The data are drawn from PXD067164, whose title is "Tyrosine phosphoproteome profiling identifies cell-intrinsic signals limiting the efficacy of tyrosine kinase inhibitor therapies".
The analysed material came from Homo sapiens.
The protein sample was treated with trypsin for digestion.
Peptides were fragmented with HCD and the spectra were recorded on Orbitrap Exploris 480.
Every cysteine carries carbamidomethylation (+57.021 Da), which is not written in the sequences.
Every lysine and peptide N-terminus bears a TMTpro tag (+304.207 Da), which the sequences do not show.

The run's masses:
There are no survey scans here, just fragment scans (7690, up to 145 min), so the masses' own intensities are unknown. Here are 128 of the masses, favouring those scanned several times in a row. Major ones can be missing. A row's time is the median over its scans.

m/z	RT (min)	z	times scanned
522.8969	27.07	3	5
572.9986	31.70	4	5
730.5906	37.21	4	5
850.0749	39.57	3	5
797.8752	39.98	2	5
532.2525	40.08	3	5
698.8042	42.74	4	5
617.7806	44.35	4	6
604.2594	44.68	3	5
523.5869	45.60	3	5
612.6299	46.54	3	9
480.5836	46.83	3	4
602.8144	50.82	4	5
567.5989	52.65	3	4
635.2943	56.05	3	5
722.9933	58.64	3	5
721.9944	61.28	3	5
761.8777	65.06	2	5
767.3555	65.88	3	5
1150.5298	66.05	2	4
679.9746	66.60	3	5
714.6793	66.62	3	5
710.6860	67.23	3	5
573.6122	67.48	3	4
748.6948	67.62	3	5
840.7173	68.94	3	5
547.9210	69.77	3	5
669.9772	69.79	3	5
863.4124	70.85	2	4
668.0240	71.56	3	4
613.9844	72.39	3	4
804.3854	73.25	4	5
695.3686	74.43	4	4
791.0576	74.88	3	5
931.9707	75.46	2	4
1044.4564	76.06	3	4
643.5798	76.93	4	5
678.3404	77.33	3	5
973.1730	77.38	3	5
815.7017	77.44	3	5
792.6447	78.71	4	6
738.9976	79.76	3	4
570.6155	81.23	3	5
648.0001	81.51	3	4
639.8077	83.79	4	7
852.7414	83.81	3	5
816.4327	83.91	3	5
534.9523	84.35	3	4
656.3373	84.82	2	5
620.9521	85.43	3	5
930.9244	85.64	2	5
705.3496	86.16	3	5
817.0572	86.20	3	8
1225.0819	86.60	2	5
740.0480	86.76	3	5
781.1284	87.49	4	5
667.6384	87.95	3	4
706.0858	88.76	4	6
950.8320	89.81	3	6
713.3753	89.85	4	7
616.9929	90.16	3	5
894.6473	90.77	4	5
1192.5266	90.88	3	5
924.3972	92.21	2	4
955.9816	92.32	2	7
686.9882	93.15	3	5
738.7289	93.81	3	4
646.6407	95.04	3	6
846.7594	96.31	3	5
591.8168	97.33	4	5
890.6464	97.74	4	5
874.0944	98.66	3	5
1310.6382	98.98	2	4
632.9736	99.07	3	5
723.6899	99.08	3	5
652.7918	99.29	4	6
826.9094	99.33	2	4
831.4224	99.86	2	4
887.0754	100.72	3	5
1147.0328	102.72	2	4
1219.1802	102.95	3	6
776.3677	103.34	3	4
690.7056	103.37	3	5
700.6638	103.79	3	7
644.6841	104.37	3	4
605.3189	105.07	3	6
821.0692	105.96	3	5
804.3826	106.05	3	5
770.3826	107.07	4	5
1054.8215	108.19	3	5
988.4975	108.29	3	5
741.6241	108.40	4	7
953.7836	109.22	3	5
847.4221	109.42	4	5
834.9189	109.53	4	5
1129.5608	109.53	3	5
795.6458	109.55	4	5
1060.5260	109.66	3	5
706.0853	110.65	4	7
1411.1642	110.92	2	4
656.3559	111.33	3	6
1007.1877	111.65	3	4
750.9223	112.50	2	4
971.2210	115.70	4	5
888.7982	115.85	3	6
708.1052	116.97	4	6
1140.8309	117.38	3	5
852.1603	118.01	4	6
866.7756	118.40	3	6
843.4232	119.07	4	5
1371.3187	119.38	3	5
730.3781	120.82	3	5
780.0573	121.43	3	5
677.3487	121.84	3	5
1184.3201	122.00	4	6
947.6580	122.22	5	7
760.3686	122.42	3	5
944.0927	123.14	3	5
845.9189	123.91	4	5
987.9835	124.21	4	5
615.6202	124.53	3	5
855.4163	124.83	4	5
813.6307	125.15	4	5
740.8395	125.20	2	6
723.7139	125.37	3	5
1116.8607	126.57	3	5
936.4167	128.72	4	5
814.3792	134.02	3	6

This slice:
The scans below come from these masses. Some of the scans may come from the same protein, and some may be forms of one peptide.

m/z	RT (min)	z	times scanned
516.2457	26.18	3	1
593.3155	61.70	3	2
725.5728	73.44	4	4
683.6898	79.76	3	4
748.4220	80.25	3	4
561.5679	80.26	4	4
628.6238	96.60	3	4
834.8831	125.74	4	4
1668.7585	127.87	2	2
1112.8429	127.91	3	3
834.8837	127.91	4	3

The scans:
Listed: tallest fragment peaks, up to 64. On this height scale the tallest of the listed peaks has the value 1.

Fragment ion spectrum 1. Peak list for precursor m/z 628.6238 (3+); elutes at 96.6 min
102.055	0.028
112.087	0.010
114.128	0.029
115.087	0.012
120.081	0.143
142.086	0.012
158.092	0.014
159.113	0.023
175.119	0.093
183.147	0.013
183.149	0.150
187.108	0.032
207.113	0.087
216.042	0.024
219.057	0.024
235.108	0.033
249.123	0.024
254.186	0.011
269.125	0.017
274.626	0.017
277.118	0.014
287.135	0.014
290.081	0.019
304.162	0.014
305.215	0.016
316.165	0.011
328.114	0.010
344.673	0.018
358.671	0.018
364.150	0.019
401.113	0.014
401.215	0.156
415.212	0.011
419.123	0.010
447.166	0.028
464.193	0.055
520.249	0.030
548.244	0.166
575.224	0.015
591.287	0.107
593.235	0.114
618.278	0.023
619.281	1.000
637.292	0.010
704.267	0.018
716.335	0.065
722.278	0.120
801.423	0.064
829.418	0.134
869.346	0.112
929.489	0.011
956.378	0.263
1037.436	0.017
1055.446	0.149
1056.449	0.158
Fragment annotation: 175.119 y1, 304.162 y2, 464.193 y3, 593.235 y4, 722.278 y5, 869.346 y6, 956.378 y7, 1055.446 y8, 548.244 b1, 619.281 b2, 716.335 b3, 829.418 b4, 158.092 y1-NH3, 287.135 y2-NH3, 447.166 y3-NH3, 575.224 y4-H2O, 704.267 y5-H2O, 1037.436 y8-H2O, 520.249 a1, 591.287 a2, 801.423 a4, 159.113 internal-VS-CO, 187.108 internal-VS, 207.113 internal-SF-CO, 235.108 internal-SF, 249.123 internal-FE-CO, 277.118 internal-FE, 290.081 internal-EC, 364.150 internal-SFE, 401.113 internal-EEC-H2O, 419.123 internal-EEC, 102.055 immonium E, 112.087 immonium R-NH3, 120.081 immonium F, 216.042 immonium Y(ph), 305.215 whole tag, 1056.449 y8 13C
Putative IDs:
1. Y(+79.97)APIVSFEECER	high
From: Uveal autoantigen with coiled-coil domains and ankyrin repeats (UACA, Q9BZF9)

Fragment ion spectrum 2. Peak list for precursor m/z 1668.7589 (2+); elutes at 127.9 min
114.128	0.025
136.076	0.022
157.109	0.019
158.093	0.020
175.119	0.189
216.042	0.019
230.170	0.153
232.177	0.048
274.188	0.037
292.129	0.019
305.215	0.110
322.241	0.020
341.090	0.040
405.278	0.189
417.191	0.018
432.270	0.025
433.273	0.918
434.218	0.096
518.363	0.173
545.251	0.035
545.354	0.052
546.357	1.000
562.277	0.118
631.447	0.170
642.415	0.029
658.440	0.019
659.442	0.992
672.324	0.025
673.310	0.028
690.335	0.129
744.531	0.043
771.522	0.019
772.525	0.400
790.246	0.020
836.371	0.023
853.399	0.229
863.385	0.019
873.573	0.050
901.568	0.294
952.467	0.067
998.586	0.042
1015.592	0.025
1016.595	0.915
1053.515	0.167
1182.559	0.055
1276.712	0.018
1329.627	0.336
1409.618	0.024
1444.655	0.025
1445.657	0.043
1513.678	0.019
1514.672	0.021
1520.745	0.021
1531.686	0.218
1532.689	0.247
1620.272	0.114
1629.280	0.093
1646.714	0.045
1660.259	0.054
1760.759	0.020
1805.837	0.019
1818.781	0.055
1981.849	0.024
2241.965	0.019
Fragment annotation: 175.119 y1, 274.188 y2, 434.218 y3, 562.277 y4, 690.335 y5, 853.399 y6, 952.467 y7, 1053.515 y8, 1182.559 y9, 1329.627 y10, 1444.655 y11, 1531.686 y12, 1646.714 y13, 1760.759 y14, 433.273 b1, 546.357 b2, 659.442 b3, 772.525 b4, 901.568 b5, 1016.595 b6, 1276.712 b8, 1805.837 b12, 157.109 y1-H2O, 158.093 y1-NH3, 417.191 y3-NH3, 545.251 y4-NH3, 673.310 y5-NH3, 836.371 y6-NH3, 1513.678 y12-H2O, 1514.672 y12-NH3, 642.415 b3-NH3, 998.586 b6-H2O, 405.278 a1, 518.363 a2, 631.447 a3, 744.531 a4, 873.573 a5, 1660.259 p-NH3^2+, 292.129 internal-YQ, 790.246 internal-PYY(+79.97)GND, 136.076 immonium Y, 216.042 immonium Y(ph), 305.215 whole tag, 1445.657 y11 13C, 1532.689 y12 13C
Putative IDs:
1. QLIIEDPYY(+79.97)GNDSDFETVYQQCVR	fairly high
2. QLIIEDPY(+79.97)YGNDSDFETVYQQCVR	very low
The doubt is over which residue is modified.
From: Low molecular weight phosphotyrosine protein phosphatase (ACP1, P24666)

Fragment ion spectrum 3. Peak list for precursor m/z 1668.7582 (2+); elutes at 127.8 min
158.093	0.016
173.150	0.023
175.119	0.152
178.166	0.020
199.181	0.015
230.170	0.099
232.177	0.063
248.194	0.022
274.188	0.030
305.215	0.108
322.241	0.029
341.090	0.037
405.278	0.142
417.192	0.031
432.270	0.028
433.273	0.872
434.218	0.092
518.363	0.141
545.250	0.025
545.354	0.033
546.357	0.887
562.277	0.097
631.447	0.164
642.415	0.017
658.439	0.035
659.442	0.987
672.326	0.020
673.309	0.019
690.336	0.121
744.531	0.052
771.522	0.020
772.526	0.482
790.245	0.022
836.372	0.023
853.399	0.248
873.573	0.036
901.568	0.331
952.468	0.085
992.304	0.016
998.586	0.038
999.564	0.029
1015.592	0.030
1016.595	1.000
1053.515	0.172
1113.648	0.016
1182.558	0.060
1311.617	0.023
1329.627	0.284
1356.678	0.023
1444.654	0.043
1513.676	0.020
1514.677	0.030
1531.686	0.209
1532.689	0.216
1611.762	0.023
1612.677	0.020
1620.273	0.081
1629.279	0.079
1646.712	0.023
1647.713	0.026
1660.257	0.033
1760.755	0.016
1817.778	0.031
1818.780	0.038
Same precursor as scan 2 and at about the same time. A modification may sit on another residue here, which would move the fragments between the two sites. The peaks in common include scan 2's y7, y8, y9, y10, y11, y12, y13 and y14.
Fragment annotation: 175.119 y1, 274.188 y2, 434.218 y3, 562.277 y4, 690.336 y5, 853.399 y6, 952.468 y7, 1053.515 y8, 1182.558 y9, 1329.627 y10, 1444.654 y11, 1531.686 y12, 1646.712 y13, 1760.755 y14, 1817.778 y15, 433.273 b1, 546.357 b2, 659.442 b3, 772.526 b4, 901.568 b5, 1016.595 b6, 1113.648 b7, 1356.678 b8, 158.093 y1-NH3, 417.192 y3-NH3, 545.250 y4-NH3, 673.309 y5-NH3, 836.372 y6-NH3, 1311.617 y10-H2O, 1513.676 y12-H2O, 642.415 b3-NH3, 998.586 b6-H2O, 999.564 b6-NH3, 405.278 a1, 518.363 a2, 631.447 a3, 744.531 a4, 873.573 a5, 1660.257 p-NH3^2+, 341.090 internal-PY(+79.97), 790.245 internal-PY(+79.97)YGND, 305.215 whole tag, 1514.677 y12-H2O 13C, 1532.689 y12 13C, 1647.713 y13 13C, 1818.780 y15 13C
Putative IDs:
1. QLIIEDPY(+79.97)YGNDSDFETVYQQCVR	fairly high
From: Low molecular weight phosphotyrosine protein phosphatase (ACP1, P24666)

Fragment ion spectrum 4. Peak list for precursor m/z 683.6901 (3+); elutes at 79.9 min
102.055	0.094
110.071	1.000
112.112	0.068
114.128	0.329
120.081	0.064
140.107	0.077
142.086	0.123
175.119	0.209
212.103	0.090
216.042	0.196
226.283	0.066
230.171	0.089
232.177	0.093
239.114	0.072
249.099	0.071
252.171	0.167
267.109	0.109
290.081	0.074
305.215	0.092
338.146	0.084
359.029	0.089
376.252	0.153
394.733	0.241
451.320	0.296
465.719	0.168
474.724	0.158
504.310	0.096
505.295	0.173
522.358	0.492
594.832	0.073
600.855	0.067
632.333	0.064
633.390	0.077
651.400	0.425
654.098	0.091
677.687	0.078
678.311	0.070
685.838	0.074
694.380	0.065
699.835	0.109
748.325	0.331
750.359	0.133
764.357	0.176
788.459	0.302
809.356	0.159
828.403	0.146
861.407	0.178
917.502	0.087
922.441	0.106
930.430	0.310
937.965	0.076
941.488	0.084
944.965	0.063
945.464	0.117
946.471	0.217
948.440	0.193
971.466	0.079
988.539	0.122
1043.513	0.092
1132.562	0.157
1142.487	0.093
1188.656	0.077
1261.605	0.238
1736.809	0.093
Fragment annotation: 451.320 y1, 522.358 y2, 651.400 y3, 788.459 y4, 394.733 y4^2+, 917.502 y5, 988.539 y6, 1188.656 y8, 594.832 y8^2+, 376.252 b1, 505.295 b2, 748.325 b3, 861.407 b4, 948.440 b5, 1132.562 b7, 1261.605 b8, 699.835 b9^2+, 764.357 b10^2+, 633.390 y3-H2O, 828.403 y11-H2O^2+, 930.430 b5-H2O, 1043.513 b6-H2O, 677.687 p-H2O^3+, 239.114 internal-EH-CO, 249.099 internal-EH-H2O, 267.109 internal-EH, 338.146 internal-AEH, 102.055 immonium E, 110.071 immonium H, 216.042 immonium Y(ph), 305.215 whole tag
Putative IDs:
1. AEY(+79.97)ISLAEHEAK	high
From: Uveal autoantigen with coiled-coil domains and ankyrin repeats (UACA, Q9BZF9)

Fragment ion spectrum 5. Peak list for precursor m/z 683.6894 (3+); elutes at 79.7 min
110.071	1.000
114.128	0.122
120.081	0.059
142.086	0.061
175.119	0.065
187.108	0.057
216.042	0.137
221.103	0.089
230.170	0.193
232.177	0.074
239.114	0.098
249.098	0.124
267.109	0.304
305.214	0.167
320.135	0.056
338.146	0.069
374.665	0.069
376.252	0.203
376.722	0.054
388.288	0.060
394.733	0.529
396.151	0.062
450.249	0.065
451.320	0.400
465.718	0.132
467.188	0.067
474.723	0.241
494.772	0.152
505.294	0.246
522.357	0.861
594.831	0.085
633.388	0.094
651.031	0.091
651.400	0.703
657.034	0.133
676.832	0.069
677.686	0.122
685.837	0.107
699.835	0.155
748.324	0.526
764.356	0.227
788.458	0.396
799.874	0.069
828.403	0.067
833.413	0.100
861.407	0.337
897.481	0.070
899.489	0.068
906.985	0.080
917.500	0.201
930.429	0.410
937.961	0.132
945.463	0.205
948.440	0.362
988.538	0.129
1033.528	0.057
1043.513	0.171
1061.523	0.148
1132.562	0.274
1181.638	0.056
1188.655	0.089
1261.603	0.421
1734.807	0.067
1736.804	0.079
The same precursor as scan 4 and at about the same time. Recurring here: scan 4's y2, y3, y4, y4^2+, y5, y6, y8 and y8^2+.
Fragment annotation: 451.320 y1, 522.357 y2, 651.400 y3, 788.458 y4, 394.733 y4^2+, 917.500 y5, 988.538 y6, 494.772 y6^2+, 1188.655 y8, 594.831 y8^2+, 376.252 b1, 505.294 b2, 748.324 b3, 861.407 b4, 948.440 b5, 1061.523 b6, 1132.562 b7, 1261.603 b8, 699.835 b9^2+, 764.356 b10^2+, 799.874 b11^2+, 633.388 y3-H2O, 899.489 y5-H2O, 450.249 y5-H2O^2+, 828.403 y11-H2O^2+, 930.429 b5-H2O, 1043.513 b6-H2O, 833.413 a4, 1033.528 a6, 651.031 p-H3PO4^3+, 677.686 p-H2O^3+, 239.114 internal-EH-CO, 249.098 internal-EH-H2O, 267.109 internal-EH, 320.135 internal-AEH-H2O, 338.146 internal-AEH, 396.151 internal-EHE, 467.188 internal-AEHE, 110.071 immonium H, 216.042 immonium Y(ph), 305.214 whole tag
Putative IDs:
1. AEY(+79.97)ISLAEHEAK	high
From: Uveal autoantigen with coiled-coil domains and ankyrin repeats (UACA, Q9BZF9)

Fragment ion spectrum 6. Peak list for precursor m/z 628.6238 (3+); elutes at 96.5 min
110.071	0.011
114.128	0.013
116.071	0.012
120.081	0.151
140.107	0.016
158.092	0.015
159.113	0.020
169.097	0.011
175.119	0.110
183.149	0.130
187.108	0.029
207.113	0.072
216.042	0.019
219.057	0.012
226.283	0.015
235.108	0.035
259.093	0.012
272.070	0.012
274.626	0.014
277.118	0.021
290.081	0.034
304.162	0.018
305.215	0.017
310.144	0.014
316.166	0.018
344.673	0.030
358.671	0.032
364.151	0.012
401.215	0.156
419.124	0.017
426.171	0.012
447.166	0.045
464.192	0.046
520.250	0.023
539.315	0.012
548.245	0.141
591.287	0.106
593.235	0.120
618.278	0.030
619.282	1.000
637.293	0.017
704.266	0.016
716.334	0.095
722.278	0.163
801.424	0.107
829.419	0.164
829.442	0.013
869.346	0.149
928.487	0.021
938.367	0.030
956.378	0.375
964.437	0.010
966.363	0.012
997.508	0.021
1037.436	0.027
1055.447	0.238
Same precursor as scan 1 and at about the same time. Shared peaks include that scan's y1, y2, y3, y4, y5, y6, y7 and y8.
Fragment annotation: 175.119 y1, 304.162 y2, 464.192 y3, 593.235 y4, 722.278 y5, 869.346 y6, 956.378 y7, 1055.447 y8, 548.245 b1, 619.282 b2, 716.334 b3, 829.419 b4, 928.487 b5, 158.092 y1-NH3, 447.166 y3-NH3, 704.266 y5-H2O, 426.171 y6-H2O^2+, 938.367 y7-H2O, 1037.436 y8-H2O, 997.508 b6-H2O, 520.250 a1, 591.287 a2, 801.424 a4, 159.113 internal-VS-CO, 169.097 internal-AP, 187.108 internal-VS, 207.113 internal-SF-CO, 235.108 internal-SF, 259.093 internal-EE, 272.070 internal-EC-H2O, 277.118 internal-FE, 290.081 internal-EC, 364.151 internal-SFE, 419.124 internal-EEC, 120.081 immonium F, 216.042 immonium Y(ph), 305.215 whole tag
Putative IDs:
1. Y(+79.97)APIVSFEECER	high
From: Uveal autoantigen with coiled-coil domains and ankyrin repeats (UACA, Q9BZF9)

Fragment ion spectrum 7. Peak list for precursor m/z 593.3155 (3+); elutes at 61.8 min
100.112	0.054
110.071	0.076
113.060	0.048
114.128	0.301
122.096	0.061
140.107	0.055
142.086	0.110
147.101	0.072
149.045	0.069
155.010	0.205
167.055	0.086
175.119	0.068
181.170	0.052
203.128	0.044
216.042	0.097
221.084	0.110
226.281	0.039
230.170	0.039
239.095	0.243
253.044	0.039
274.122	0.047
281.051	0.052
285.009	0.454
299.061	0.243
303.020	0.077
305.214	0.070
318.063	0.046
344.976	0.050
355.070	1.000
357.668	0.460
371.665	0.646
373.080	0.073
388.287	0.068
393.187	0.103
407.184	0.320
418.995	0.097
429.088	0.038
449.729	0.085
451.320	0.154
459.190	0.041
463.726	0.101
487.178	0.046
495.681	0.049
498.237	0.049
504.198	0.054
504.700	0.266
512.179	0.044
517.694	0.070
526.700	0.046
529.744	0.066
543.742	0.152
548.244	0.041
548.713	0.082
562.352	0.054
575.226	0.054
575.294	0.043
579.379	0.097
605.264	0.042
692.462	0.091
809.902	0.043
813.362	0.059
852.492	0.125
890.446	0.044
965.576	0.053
Fragment annotation: 451.320 y1, 579.379 y2, 692.462 y3, 852.492 y4, 965.576 y5, 548.244 b1, 605.264 b2, 371.665 b3^2+, 813.362 b4, 407.184 b4^2+, 463.726 b5^2+, 543.742 b6^2+, 562.352 y2-NH3, 110.071 immonium H, 216.042 immonium Y(ph), 305.214 whole tag
Putative IDs:
1. Y(+79.97)GHALCLQK	high
From: Uveal autoantigen with coiled-coil domains and ankyrin repeats (UACA, Q9BZF9)

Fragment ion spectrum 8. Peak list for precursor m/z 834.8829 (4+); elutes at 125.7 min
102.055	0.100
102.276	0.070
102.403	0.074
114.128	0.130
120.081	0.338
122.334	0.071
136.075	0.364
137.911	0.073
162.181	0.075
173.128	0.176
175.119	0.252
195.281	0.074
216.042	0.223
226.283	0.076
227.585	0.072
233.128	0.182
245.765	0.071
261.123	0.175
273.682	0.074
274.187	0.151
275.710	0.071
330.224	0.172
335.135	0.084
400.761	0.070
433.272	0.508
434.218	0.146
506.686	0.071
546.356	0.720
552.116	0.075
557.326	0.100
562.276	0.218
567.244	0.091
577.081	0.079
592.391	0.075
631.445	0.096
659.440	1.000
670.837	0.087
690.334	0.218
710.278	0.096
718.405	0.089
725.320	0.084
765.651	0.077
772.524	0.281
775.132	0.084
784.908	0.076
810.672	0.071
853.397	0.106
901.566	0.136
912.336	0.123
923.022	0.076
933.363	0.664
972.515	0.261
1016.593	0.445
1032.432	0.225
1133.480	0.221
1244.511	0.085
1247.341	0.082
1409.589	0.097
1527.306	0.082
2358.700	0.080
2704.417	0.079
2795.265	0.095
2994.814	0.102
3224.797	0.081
The same neutral mass as scan 3, at another charge, but 2 min earlier. A modification may sit on another residue here, which would move the fragments between the two sites. Shared peaks include that scan's b4, b5, b6, y1, y2, y3, y4 and y5.
Fragment annotation: 175.119 y1, 274.187 y2, 434.218 y3, 562.276 y4, 690.334 y5, 933.363 y6, 1032.432 y7, 1133.480 y8, 567.244 y8^2+, 1409.589 y10, 433.272 b1, 546.356 b2, 659.440 b3, 772.524 b4, 901.566 b5, 1016.593 b6, 1244.511 y9-H2O, 631.445 a3, 233.128 internal-PY-CO, 261.123 internal-PY, 335.135 internal-YGN, 710.278 internal-PYYGND, 102.055 immonium E, 120.081 immonium F, 136.075 immonium Y, 216.042 immonium Y(ph)
Putative IDs:
1. QLIIEDPYYGNDSDFETVY(+79.97)QQCVR	high
From: Low molecular weight phosphotyrosine protein phosphatase (ACP1, P24666)

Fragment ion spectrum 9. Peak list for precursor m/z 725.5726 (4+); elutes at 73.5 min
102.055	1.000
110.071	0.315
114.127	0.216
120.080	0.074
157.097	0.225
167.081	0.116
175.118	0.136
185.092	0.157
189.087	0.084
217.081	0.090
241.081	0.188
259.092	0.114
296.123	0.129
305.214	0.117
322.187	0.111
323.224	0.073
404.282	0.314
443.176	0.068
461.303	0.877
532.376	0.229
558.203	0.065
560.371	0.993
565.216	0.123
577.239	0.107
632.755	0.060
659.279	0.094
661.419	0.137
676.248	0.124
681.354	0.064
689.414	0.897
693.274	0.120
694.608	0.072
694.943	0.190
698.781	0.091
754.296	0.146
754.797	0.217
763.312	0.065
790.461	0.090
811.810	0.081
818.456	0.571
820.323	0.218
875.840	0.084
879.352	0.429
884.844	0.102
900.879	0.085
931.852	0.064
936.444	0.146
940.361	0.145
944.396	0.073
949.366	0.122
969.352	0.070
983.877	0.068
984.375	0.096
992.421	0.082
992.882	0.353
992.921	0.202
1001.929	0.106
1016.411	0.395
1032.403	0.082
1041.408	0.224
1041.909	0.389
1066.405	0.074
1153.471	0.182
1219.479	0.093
Fragment annotation: 175.118 y1, 322.187 y2, 565.216 y3, 693.274 y4, 879.352 y5, 1016.411 y6, 1153.471 y7, 577.239 y7^2+, 698.781 y9^2+, 820.323 y11^2+, 884.844 y12^2+, 949.366 y13^2+, 992.882 y14^2+, 1041.408 y15^2+, 694.608 y15^3+, 404.282 b1, 461.303 b2, 560.371 b3, 689.414 b4, 818.456 b5, 676.248 y4-NH3, 632.755 y8-H2O^2+, 754.296 y10-NH3^2+, 811.810 y11-NH3^2+, 875.840 y12-H2O^2+, 940.361 y13-H2O^2+, 983.877 y14-H2O^2+, 984.375 y14-NH3^2+, 1032.403 y15-H2O^2+, 532.376 a3, 661.419 a4, 790.461 a5, 157.097 internal-GV, 167.081 internal-PS-H2O, 185.092 internal-PS, 189.087 internal-SE-CO, 217.081 internal-SE, 241.081 internal-EE-H2O, 259.092 internal-EE, 443.176 internal-EEPS, 558.203 internal-PSEED, 102.055 immonium E, 110.071 immonium H, 120.080 immonium F, 305.214 whole tag, 754.797 y10-NH3^2+ 13C, 1041.909 y15^2+ 13C
Putative IDs:
1. VGVEEPSEEDQNEHHWQY(+79.97)FR	high
From: Sodium/hydrogen exchanger 7 (SLC9A7, Q96T83)

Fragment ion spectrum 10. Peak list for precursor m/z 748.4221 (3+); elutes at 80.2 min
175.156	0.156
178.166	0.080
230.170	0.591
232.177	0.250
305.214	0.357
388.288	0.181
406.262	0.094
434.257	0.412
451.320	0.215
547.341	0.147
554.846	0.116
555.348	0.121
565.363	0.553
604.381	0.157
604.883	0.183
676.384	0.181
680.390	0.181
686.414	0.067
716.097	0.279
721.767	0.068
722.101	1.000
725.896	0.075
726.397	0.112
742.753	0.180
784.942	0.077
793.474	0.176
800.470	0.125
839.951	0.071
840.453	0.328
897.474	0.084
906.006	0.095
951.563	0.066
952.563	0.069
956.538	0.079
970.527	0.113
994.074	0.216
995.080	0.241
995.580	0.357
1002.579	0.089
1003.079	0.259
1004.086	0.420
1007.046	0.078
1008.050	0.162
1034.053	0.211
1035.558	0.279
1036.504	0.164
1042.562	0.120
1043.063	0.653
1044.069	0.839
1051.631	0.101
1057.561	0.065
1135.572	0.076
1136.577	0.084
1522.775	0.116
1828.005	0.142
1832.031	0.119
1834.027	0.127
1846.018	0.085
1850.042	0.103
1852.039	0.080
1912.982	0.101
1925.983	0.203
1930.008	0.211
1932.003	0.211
Fragment annotation: 451.320 y1, 565.363 y2, 680.390 y3, 793.474 y4, 1036.504 y5, 1135.572 y6, 434.257 b1, 547.341 b2, 676.384 b3, 554.846 b4^2+, 604.381 b5^2+, 725.896 b6^2+, 839.951 b8^2+, 840.453 y8-NH3^2+, 406.262 a1, 742.753 p-NH3^3+, 305.214 whole tag, 555.348 b4^2+ 13C, 604.883 b5^2+ 13C, 726.397 b6^2+ 13C, 1136.577 y6 13C
Putative IDs:
1. EIEKVY(+79.97)LDNK	high
From: Uveal autoantigen with coiled-coil domains and ankyrin repeats (UACA, Q9BZF9)

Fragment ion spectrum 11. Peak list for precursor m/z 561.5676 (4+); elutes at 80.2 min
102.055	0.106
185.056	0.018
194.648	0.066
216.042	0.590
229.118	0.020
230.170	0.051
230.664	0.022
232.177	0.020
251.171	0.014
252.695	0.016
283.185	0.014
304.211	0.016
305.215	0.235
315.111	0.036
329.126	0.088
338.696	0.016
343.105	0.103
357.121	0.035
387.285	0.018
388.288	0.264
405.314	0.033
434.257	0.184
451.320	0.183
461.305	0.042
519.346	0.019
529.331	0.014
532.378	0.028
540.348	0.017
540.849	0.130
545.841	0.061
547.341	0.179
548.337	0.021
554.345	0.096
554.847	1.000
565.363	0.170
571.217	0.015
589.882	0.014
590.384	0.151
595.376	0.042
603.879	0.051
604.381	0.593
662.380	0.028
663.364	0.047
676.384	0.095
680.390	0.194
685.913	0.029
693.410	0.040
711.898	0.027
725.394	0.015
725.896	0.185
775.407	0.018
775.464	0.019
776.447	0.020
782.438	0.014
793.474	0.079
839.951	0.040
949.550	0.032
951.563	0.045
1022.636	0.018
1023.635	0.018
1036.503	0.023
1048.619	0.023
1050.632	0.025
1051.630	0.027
Same neutral mass as scan 10, at another charge and at about the same time. Shared peaks include that scan's b5^2+, b6^2+, b8^2+, y1, y2, y3, y4 and y5.
Fragment annotation: 451.320 y1, 565.363 y2, 283.185 y2^2+, 680.390 y3, 793.474 y4, 1036.503 y5, 434.257 b1, 547.341 b2, 676.384 b3, 554.847 b4^2+, 604.381 b5^2+, 725.896 b6^2+, 782.438 b7^2+, 839.951 b8^2+, 548.337 y2-NH3, 662.380 y3-H2O, 663.364 y3-NH3, 775.464 y4-H2O, 776.447 y4-NH3, 529.331 b2-H2O, 545.841 b4-H2O^2+, 595.376 b5-H2O^2+, 519.346 a2, 229.118 internal-LD, 315.111 internal-VY(+79.97)-CO, 329.126 internal-Y(+79.97)L-CO, 343.105 internal-VY(+79.97), 357.121 internal-Y(+79.97)L, 532.378 internal-KV, 571.217 internal-VY(+79.97)LD, 775.407 internal-KVY(+79.97), 102.055 immonium E, 216.042 immonium Y(ph), 305.215 whole tag
Putative IDs:
1. EIEKVY(+79.97)LDNK	high
From: Uveal autoantigen with coiled-coil domains and ankyrin repeats (UACA, Q9BZF9)

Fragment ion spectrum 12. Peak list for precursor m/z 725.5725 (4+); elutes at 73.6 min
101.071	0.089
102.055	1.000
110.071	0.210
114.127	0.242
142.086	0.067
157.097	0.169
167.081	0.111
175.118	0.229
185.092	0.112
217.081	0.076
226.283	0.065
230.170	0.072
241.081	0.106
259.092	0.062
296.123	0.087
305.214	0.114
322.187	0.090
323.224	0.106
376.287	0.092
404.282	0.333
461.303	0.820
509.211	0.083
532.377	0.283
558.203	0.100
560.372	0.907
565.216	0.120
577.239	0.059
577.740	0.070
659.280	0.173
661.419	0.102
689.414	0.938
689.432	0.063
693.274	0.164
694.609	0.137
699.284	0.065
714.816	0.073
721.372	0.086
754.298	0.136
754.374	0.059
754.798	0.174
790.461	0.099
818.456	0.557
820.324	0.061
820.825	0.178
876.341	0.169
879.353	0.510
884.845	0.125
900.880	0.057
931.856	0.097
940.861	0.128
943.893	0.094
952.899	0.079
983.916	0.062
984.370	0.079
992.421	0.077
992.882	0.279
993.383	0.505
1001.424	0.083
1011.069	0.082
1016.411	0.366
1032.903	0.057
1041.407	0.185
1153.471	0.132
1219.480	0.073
Same precursor as scan 9 and at about the same time. Recurring here: scan 9's y6, y7, y7^2+, y11^2+, y12^2+, y14^2+, y15^2+ and y15^3+.
Fragment annotation: 175.118 y1, 322.187 y2, 565.216 y3, 693.274 y4, 879.353 y5, 1016.411 y6, 1153.471 y7, 577.239 y7^2+, 820.324 y11^2+, 884.845 y12^2+, 992.882 y14^2+, 1041.407 y15^2+, 694.609 y15^3+, 404.282 b1, 461.303 b2, 560.372 b3, 689.414 b4, 818.456 b5, 754.298 y10-NH3^2+, 940.861 y13-NH3^2+, 984.370 y14-NH3^2+, 1032.903 y15-NH3^2+, 376.287 a1, 532.377 a3, 661.419 a4, 790.461 a5, 157.097 internal-GV, 167.081 internal-PS-H2O, 185.092 internal-PS, 217.081 internal-SE, 241.081 internal-EE-H2O, 259.092 internal-EE, 509.211 internal-QNEH, 558.203 internal-PSEED, 101.071 immonium Q, 102.055 immonium E, 110.071 immonium H, 305.214 whole tag, 577.740 y7^2+ 13C, 754.798 y10-NH3^2+ 13C, 993.383 y14^2+ 13C
Putative IDs:
1. VGVEEPSEEDQNEHHWQY(+79.97)FR	high
From: Sodium/hydrogen exchanger 7 (SLC9A7, Q96T83)

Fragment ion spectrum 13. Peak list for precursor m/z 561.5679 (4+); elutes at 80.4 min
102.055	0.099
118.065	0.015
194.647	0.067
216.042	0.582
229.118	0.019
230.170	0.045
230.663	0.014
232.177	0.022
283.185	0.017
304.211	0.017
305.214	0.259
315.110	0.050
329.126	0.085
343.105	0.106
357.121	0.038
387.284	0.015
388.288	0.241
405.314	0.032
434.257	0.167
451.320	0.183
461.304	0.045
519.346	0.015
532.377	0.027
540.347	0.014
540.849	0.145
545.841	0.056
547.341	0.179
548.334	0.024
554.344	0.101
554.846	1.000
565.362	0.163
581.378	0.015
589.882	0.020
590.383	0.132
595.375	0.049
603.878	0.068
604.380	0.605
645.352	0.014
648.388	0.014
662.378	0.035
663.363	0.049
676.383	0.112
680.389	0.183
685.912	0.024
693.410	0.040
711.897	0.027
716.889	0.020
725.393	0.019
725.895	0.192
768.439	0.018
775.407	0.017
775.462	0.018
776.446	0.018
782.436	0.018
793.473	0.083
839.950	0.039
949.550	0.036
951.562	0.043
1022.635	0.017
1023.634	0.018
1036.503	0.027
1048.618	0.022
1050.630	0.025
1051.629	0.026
Same precursor as scan 11 and at about the same time. The peaks in common include scan 11's b7^2+, b8^2+, y1, y2, y2^2+, y3, y4 and y5.
Fragment annotation: 451.320 y1, 565.362 y2, 283.185 y2^2+, 680.389 y3, 793.473 y4, 1036.503 y5, 434.257 b1, 547.341 b2, 676.383 b3, 554.846 b4^2+, 604.380 b5^2+, 725.895 b6^2+, 782.436 b7^2+, 839.950 b8^2+, 548.334 y2-NH3, 662.378 y3-H2O, 663.363 y3-NH3, 775.462 y4-H2O, 776.446 y4-NH3, 545.841 b4-H2O^2+, 595.375 b5-H2O^2+, 716.889 b6-H2O^2+, 519.346 a2, 648.388 a3, 229.118 internal-LD, 315.110 internal-VY(+79.97)-CO, 329.126 internal-Y(+79.97)L-CO, 343.105 internal-VY(+79.97), 357.121 internal-Y(+79.97)L, 532.377 internal-KV, 775.407 internal-KVY(+79.97), 102.055 immonium E, 216.042 immonium Y(ph), 305.214 whole tag
Putative IDs:
1. EIEKVY(+79.97)LDNK	high
From: Uveal autoantigen with coiled-coil domains and ankyrin repeats (UACA, Q9BZF9)

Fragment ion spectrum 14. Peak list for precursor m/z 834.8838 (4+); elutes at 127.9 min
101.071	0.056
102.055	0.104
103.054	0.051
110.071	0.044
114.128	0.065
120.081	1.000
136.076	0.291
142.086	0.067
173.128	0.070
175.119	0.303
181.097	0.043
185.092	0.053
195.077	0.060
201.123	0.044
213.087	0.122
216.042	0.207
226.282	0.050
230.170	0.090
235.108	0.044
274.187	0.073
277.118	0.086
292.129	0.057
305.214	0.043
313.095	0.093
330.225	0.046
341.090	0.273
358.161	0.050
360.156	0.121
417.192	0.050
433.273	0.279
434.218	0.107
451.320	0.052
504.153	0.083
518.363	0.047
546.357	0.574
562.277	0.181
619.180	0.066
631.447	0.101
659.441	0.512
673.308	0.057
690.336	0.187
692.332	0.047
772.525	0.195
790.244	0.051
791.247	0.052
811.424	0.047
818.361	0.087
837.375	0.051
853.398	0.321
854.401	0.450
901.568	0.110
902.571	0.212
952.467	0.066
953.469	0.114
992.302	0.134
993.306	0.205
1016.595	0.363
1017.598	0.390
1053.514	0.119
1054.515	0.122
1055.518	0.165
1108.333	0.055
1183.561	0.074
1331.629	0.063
Fragment annotation: 175.119 y1, 274.187 y2, 434.218 y3, 562.277 y4, 690.336 y5, 853.398 y6, 952.467 y7, 1053.514 y8, 433.273 b1, 546.357 b2, 659.441 b3, 772.525 b4, 901.568 b5, 1016.595 b6, 417.192 y3-NH3, 673.308 y5-NH3, 518.363 a2, 631.447 a3, 173.128 internal-TV-CO, 185.092 internal-DP-CO, 201.123 internal-TV, 213.087 internal-DP, 277.118 internal-FE, 292.129 internal-YQ, 358.161 internal-IED, 504.153 internal-PYY(+79.97), 619.180 internal-DPYY(+79.97), 790.244 internal-PYY(+79.97)GND, 101.071 immonium Q, 102.055 immonium E, 120.081 immonium F, 136.076 immonium Y, 216.042 immonium Y(ph), 305.214 whole tag, 791.247 internal-PYY(+79.97)GND 13C, 1017.598 b6 13C, 1054.515 y8 13C
Putative IDs:
1. QLIIEDPYY(+79.97)GNDSDFETVYQQCVR	low
2. QLIIEDPY(+79.97)YGNDSDFETVYQQCVR	low
The doubt is over which residue is modified.
From: Low molecular weight phosphotyrosine protein phosphatase (ACP1, P24666)

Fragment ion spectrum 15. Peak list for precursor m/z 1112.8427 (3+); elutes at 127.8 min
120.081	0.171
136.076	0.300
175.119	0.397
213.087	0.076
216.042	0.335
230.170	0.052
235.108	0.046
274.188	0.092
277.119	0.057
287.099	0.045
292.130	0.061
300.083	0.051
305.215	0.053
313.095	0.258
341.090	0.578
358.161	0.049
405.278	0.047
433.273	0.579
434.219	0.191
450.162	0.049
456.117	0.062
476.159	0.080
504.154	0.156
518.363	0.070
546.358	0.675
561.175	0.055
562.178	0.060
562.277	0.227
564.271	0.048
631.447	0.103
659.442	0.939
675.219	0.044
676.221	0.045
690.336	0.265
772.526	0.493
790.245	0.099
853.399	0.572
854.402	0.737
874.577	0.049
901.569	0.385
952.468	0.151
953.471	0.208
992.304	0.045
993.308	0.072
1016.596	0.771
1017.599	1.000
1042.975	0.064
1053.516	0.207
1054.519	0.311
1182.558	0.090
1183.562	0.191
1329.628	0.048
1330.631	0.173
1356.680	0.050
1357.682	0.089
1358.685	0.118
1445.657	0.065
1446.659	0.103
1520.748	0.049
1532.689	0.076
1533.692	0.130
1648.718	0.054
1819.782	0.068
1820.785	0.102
Same neutral mass as scan 2, at another charge and at about the same time. A modification may sit on another residue here, which would move the fragments between the two sites. The peaks in common include that scan's y3, y4, y5, y6, y7, y8, y9 and y10.
Fragment annotation: 175.119 y1, 274.188 y2, 434.219 y3, 562.277 y4, 690.336 y5, 853.399 y6, 952.468 y7, 1053.516 y8, 1182.558 y9, 1329.628 y10, 433.273 b1, 546.358 b2, 659.442 b3, 772.526 b4, 901.569 b5, 1016.596 b6, 1356.680 b8, 405.278 a1, 518.363 a2, 631.447 a3, 213.087 internal-DP, 277.119 internal-FE, 287.099 internal-GND, 292.130 internal-YQ, 313.095 internal-PY(+79.97)-CO, 341.090 internal-PY(+79.97), 358.161 internal-IED, 450.162 internal-YGND, 456.117 internal-DPY(+79.97), 504.154 internal-PY(+79.97)Y, 561.175 internal-PY(+79.97)YG, 675.219 internal-PY(+79.97)YGN, 790.245 internal-PY(+79.97)YGND, 120.081 immonium F, 136.076 immonium Y, 216.042 immonium Y(ph), 305.215 whole tag
Putative IDs:
1. QLIIEDPY(+79.97)YGNDSDFETVYQQCVR	medium
2. QLIIEDPYY(+79.97)GNDSDFETVYQQCVR	very low
The doubt is over which residue is modified.
From: Low molecular weight phosphotyrosine protein phosphatase (ACP1, P24666)

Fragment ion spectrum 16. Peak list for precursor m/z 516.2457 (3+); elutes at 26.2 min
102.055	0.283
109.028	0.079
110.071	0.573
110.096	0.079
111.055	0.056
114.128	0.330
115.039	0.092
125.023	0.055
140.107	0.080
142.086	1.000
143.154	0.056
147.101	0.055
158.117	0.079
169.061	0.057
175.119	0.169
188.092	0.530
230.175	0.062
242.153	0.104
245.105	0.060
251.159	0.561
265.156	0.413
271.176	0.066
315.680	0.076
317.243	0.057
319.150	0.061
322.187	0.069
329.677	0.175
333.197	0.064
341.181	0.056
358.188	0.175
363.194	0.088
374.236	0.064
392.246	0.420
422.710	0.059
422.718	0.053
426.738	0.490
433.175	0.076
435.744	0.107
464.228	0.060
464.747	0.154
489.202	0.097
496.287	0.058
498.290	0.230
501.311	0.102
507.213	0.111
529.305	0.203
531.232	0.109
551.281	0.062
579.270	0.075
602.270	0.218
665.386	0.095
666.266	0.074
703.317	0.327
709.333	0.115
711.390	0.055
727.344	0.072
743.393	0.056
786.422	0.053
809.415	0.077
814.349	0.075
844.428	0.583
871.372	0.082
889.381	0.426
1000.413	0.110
Fragment annotation: 175.119 y1, 531.232 y3, 602.270 y4, 703.317 y5, 889.381 y7, 392.246 b1, 529.305 b2, 265.156 b2^2+, 329.677 b3^2+, 358.188 b4^2+, 422.710 b5^2+, 271.176 y2-NH3, 814.349 y6-H2O, 871.372 y7-H2O, 1000.413 y8-H2O, 464.228 b6-H2O^2+, 501.311 a2, 102.055 immonium E, 110.071 immonium H
Putative IDs:
1. SHEGETAY(+79.97)IR	high
From: Serine/arginine-rich splicing factor 1 (SRSF1, Q07955)

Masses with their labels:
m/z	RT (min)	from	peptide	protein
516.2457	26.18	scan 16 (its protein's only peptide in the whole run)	SHEGETAY(+79.97)IR	SRSF1 (rests on one peptide)
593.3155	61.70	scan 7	Y(+79.97)GHALCLQK	UACA
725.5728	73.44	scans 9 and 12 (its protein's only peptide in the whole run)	VGVEEPSEEDQNEHHWQY(+79.97)FR	SLC9A7 (rests on one peptide)
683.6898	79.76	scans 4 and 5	AEY(+79.97)ISLAEHEAK	UACA
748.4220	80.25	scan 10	EIEKVY(+79.97)LDNK	UACA
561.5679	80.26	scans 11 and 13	EIEKVY(+79.97)LDNK	UACA
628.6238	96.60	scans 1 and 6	Y(+79.97)APIVSFEECER	UACA
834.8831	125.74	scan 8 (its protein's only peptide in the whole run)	QLIIEDPYYGNDSDFETVY(+79.97)QQCVR	ACP1 (rests on one peptide)
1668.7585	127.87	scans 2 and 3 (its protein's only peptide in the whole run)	QLIIEDPY(+79.97)YGNDSDFETVYQQCVR	ACP1 (rests on one peptide)
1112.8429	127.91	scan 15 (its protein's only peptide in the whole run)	QLIIEDPY(+79.97)YGNDSDFETVYQQCVR (site uncertain)	ACP1 (rests on one peptide)
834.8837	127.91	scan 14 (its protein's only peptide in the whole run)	QLIIEDPYY(+79.97)GNDSDFETVYQQCVR (site uncertain)	ACP1 (rests on one peptide)

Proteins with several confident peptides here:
- Scans 1, 4, 5, 6, 7, 10, 11 and 13: 4 peptides of Uveal autoantigen with coiled-coil domains and ankyrin repeats (UACA, Q9BZF9). These scans cover residues 111-119, 718-727, 920-931 and 985-996 of its 1416 residues.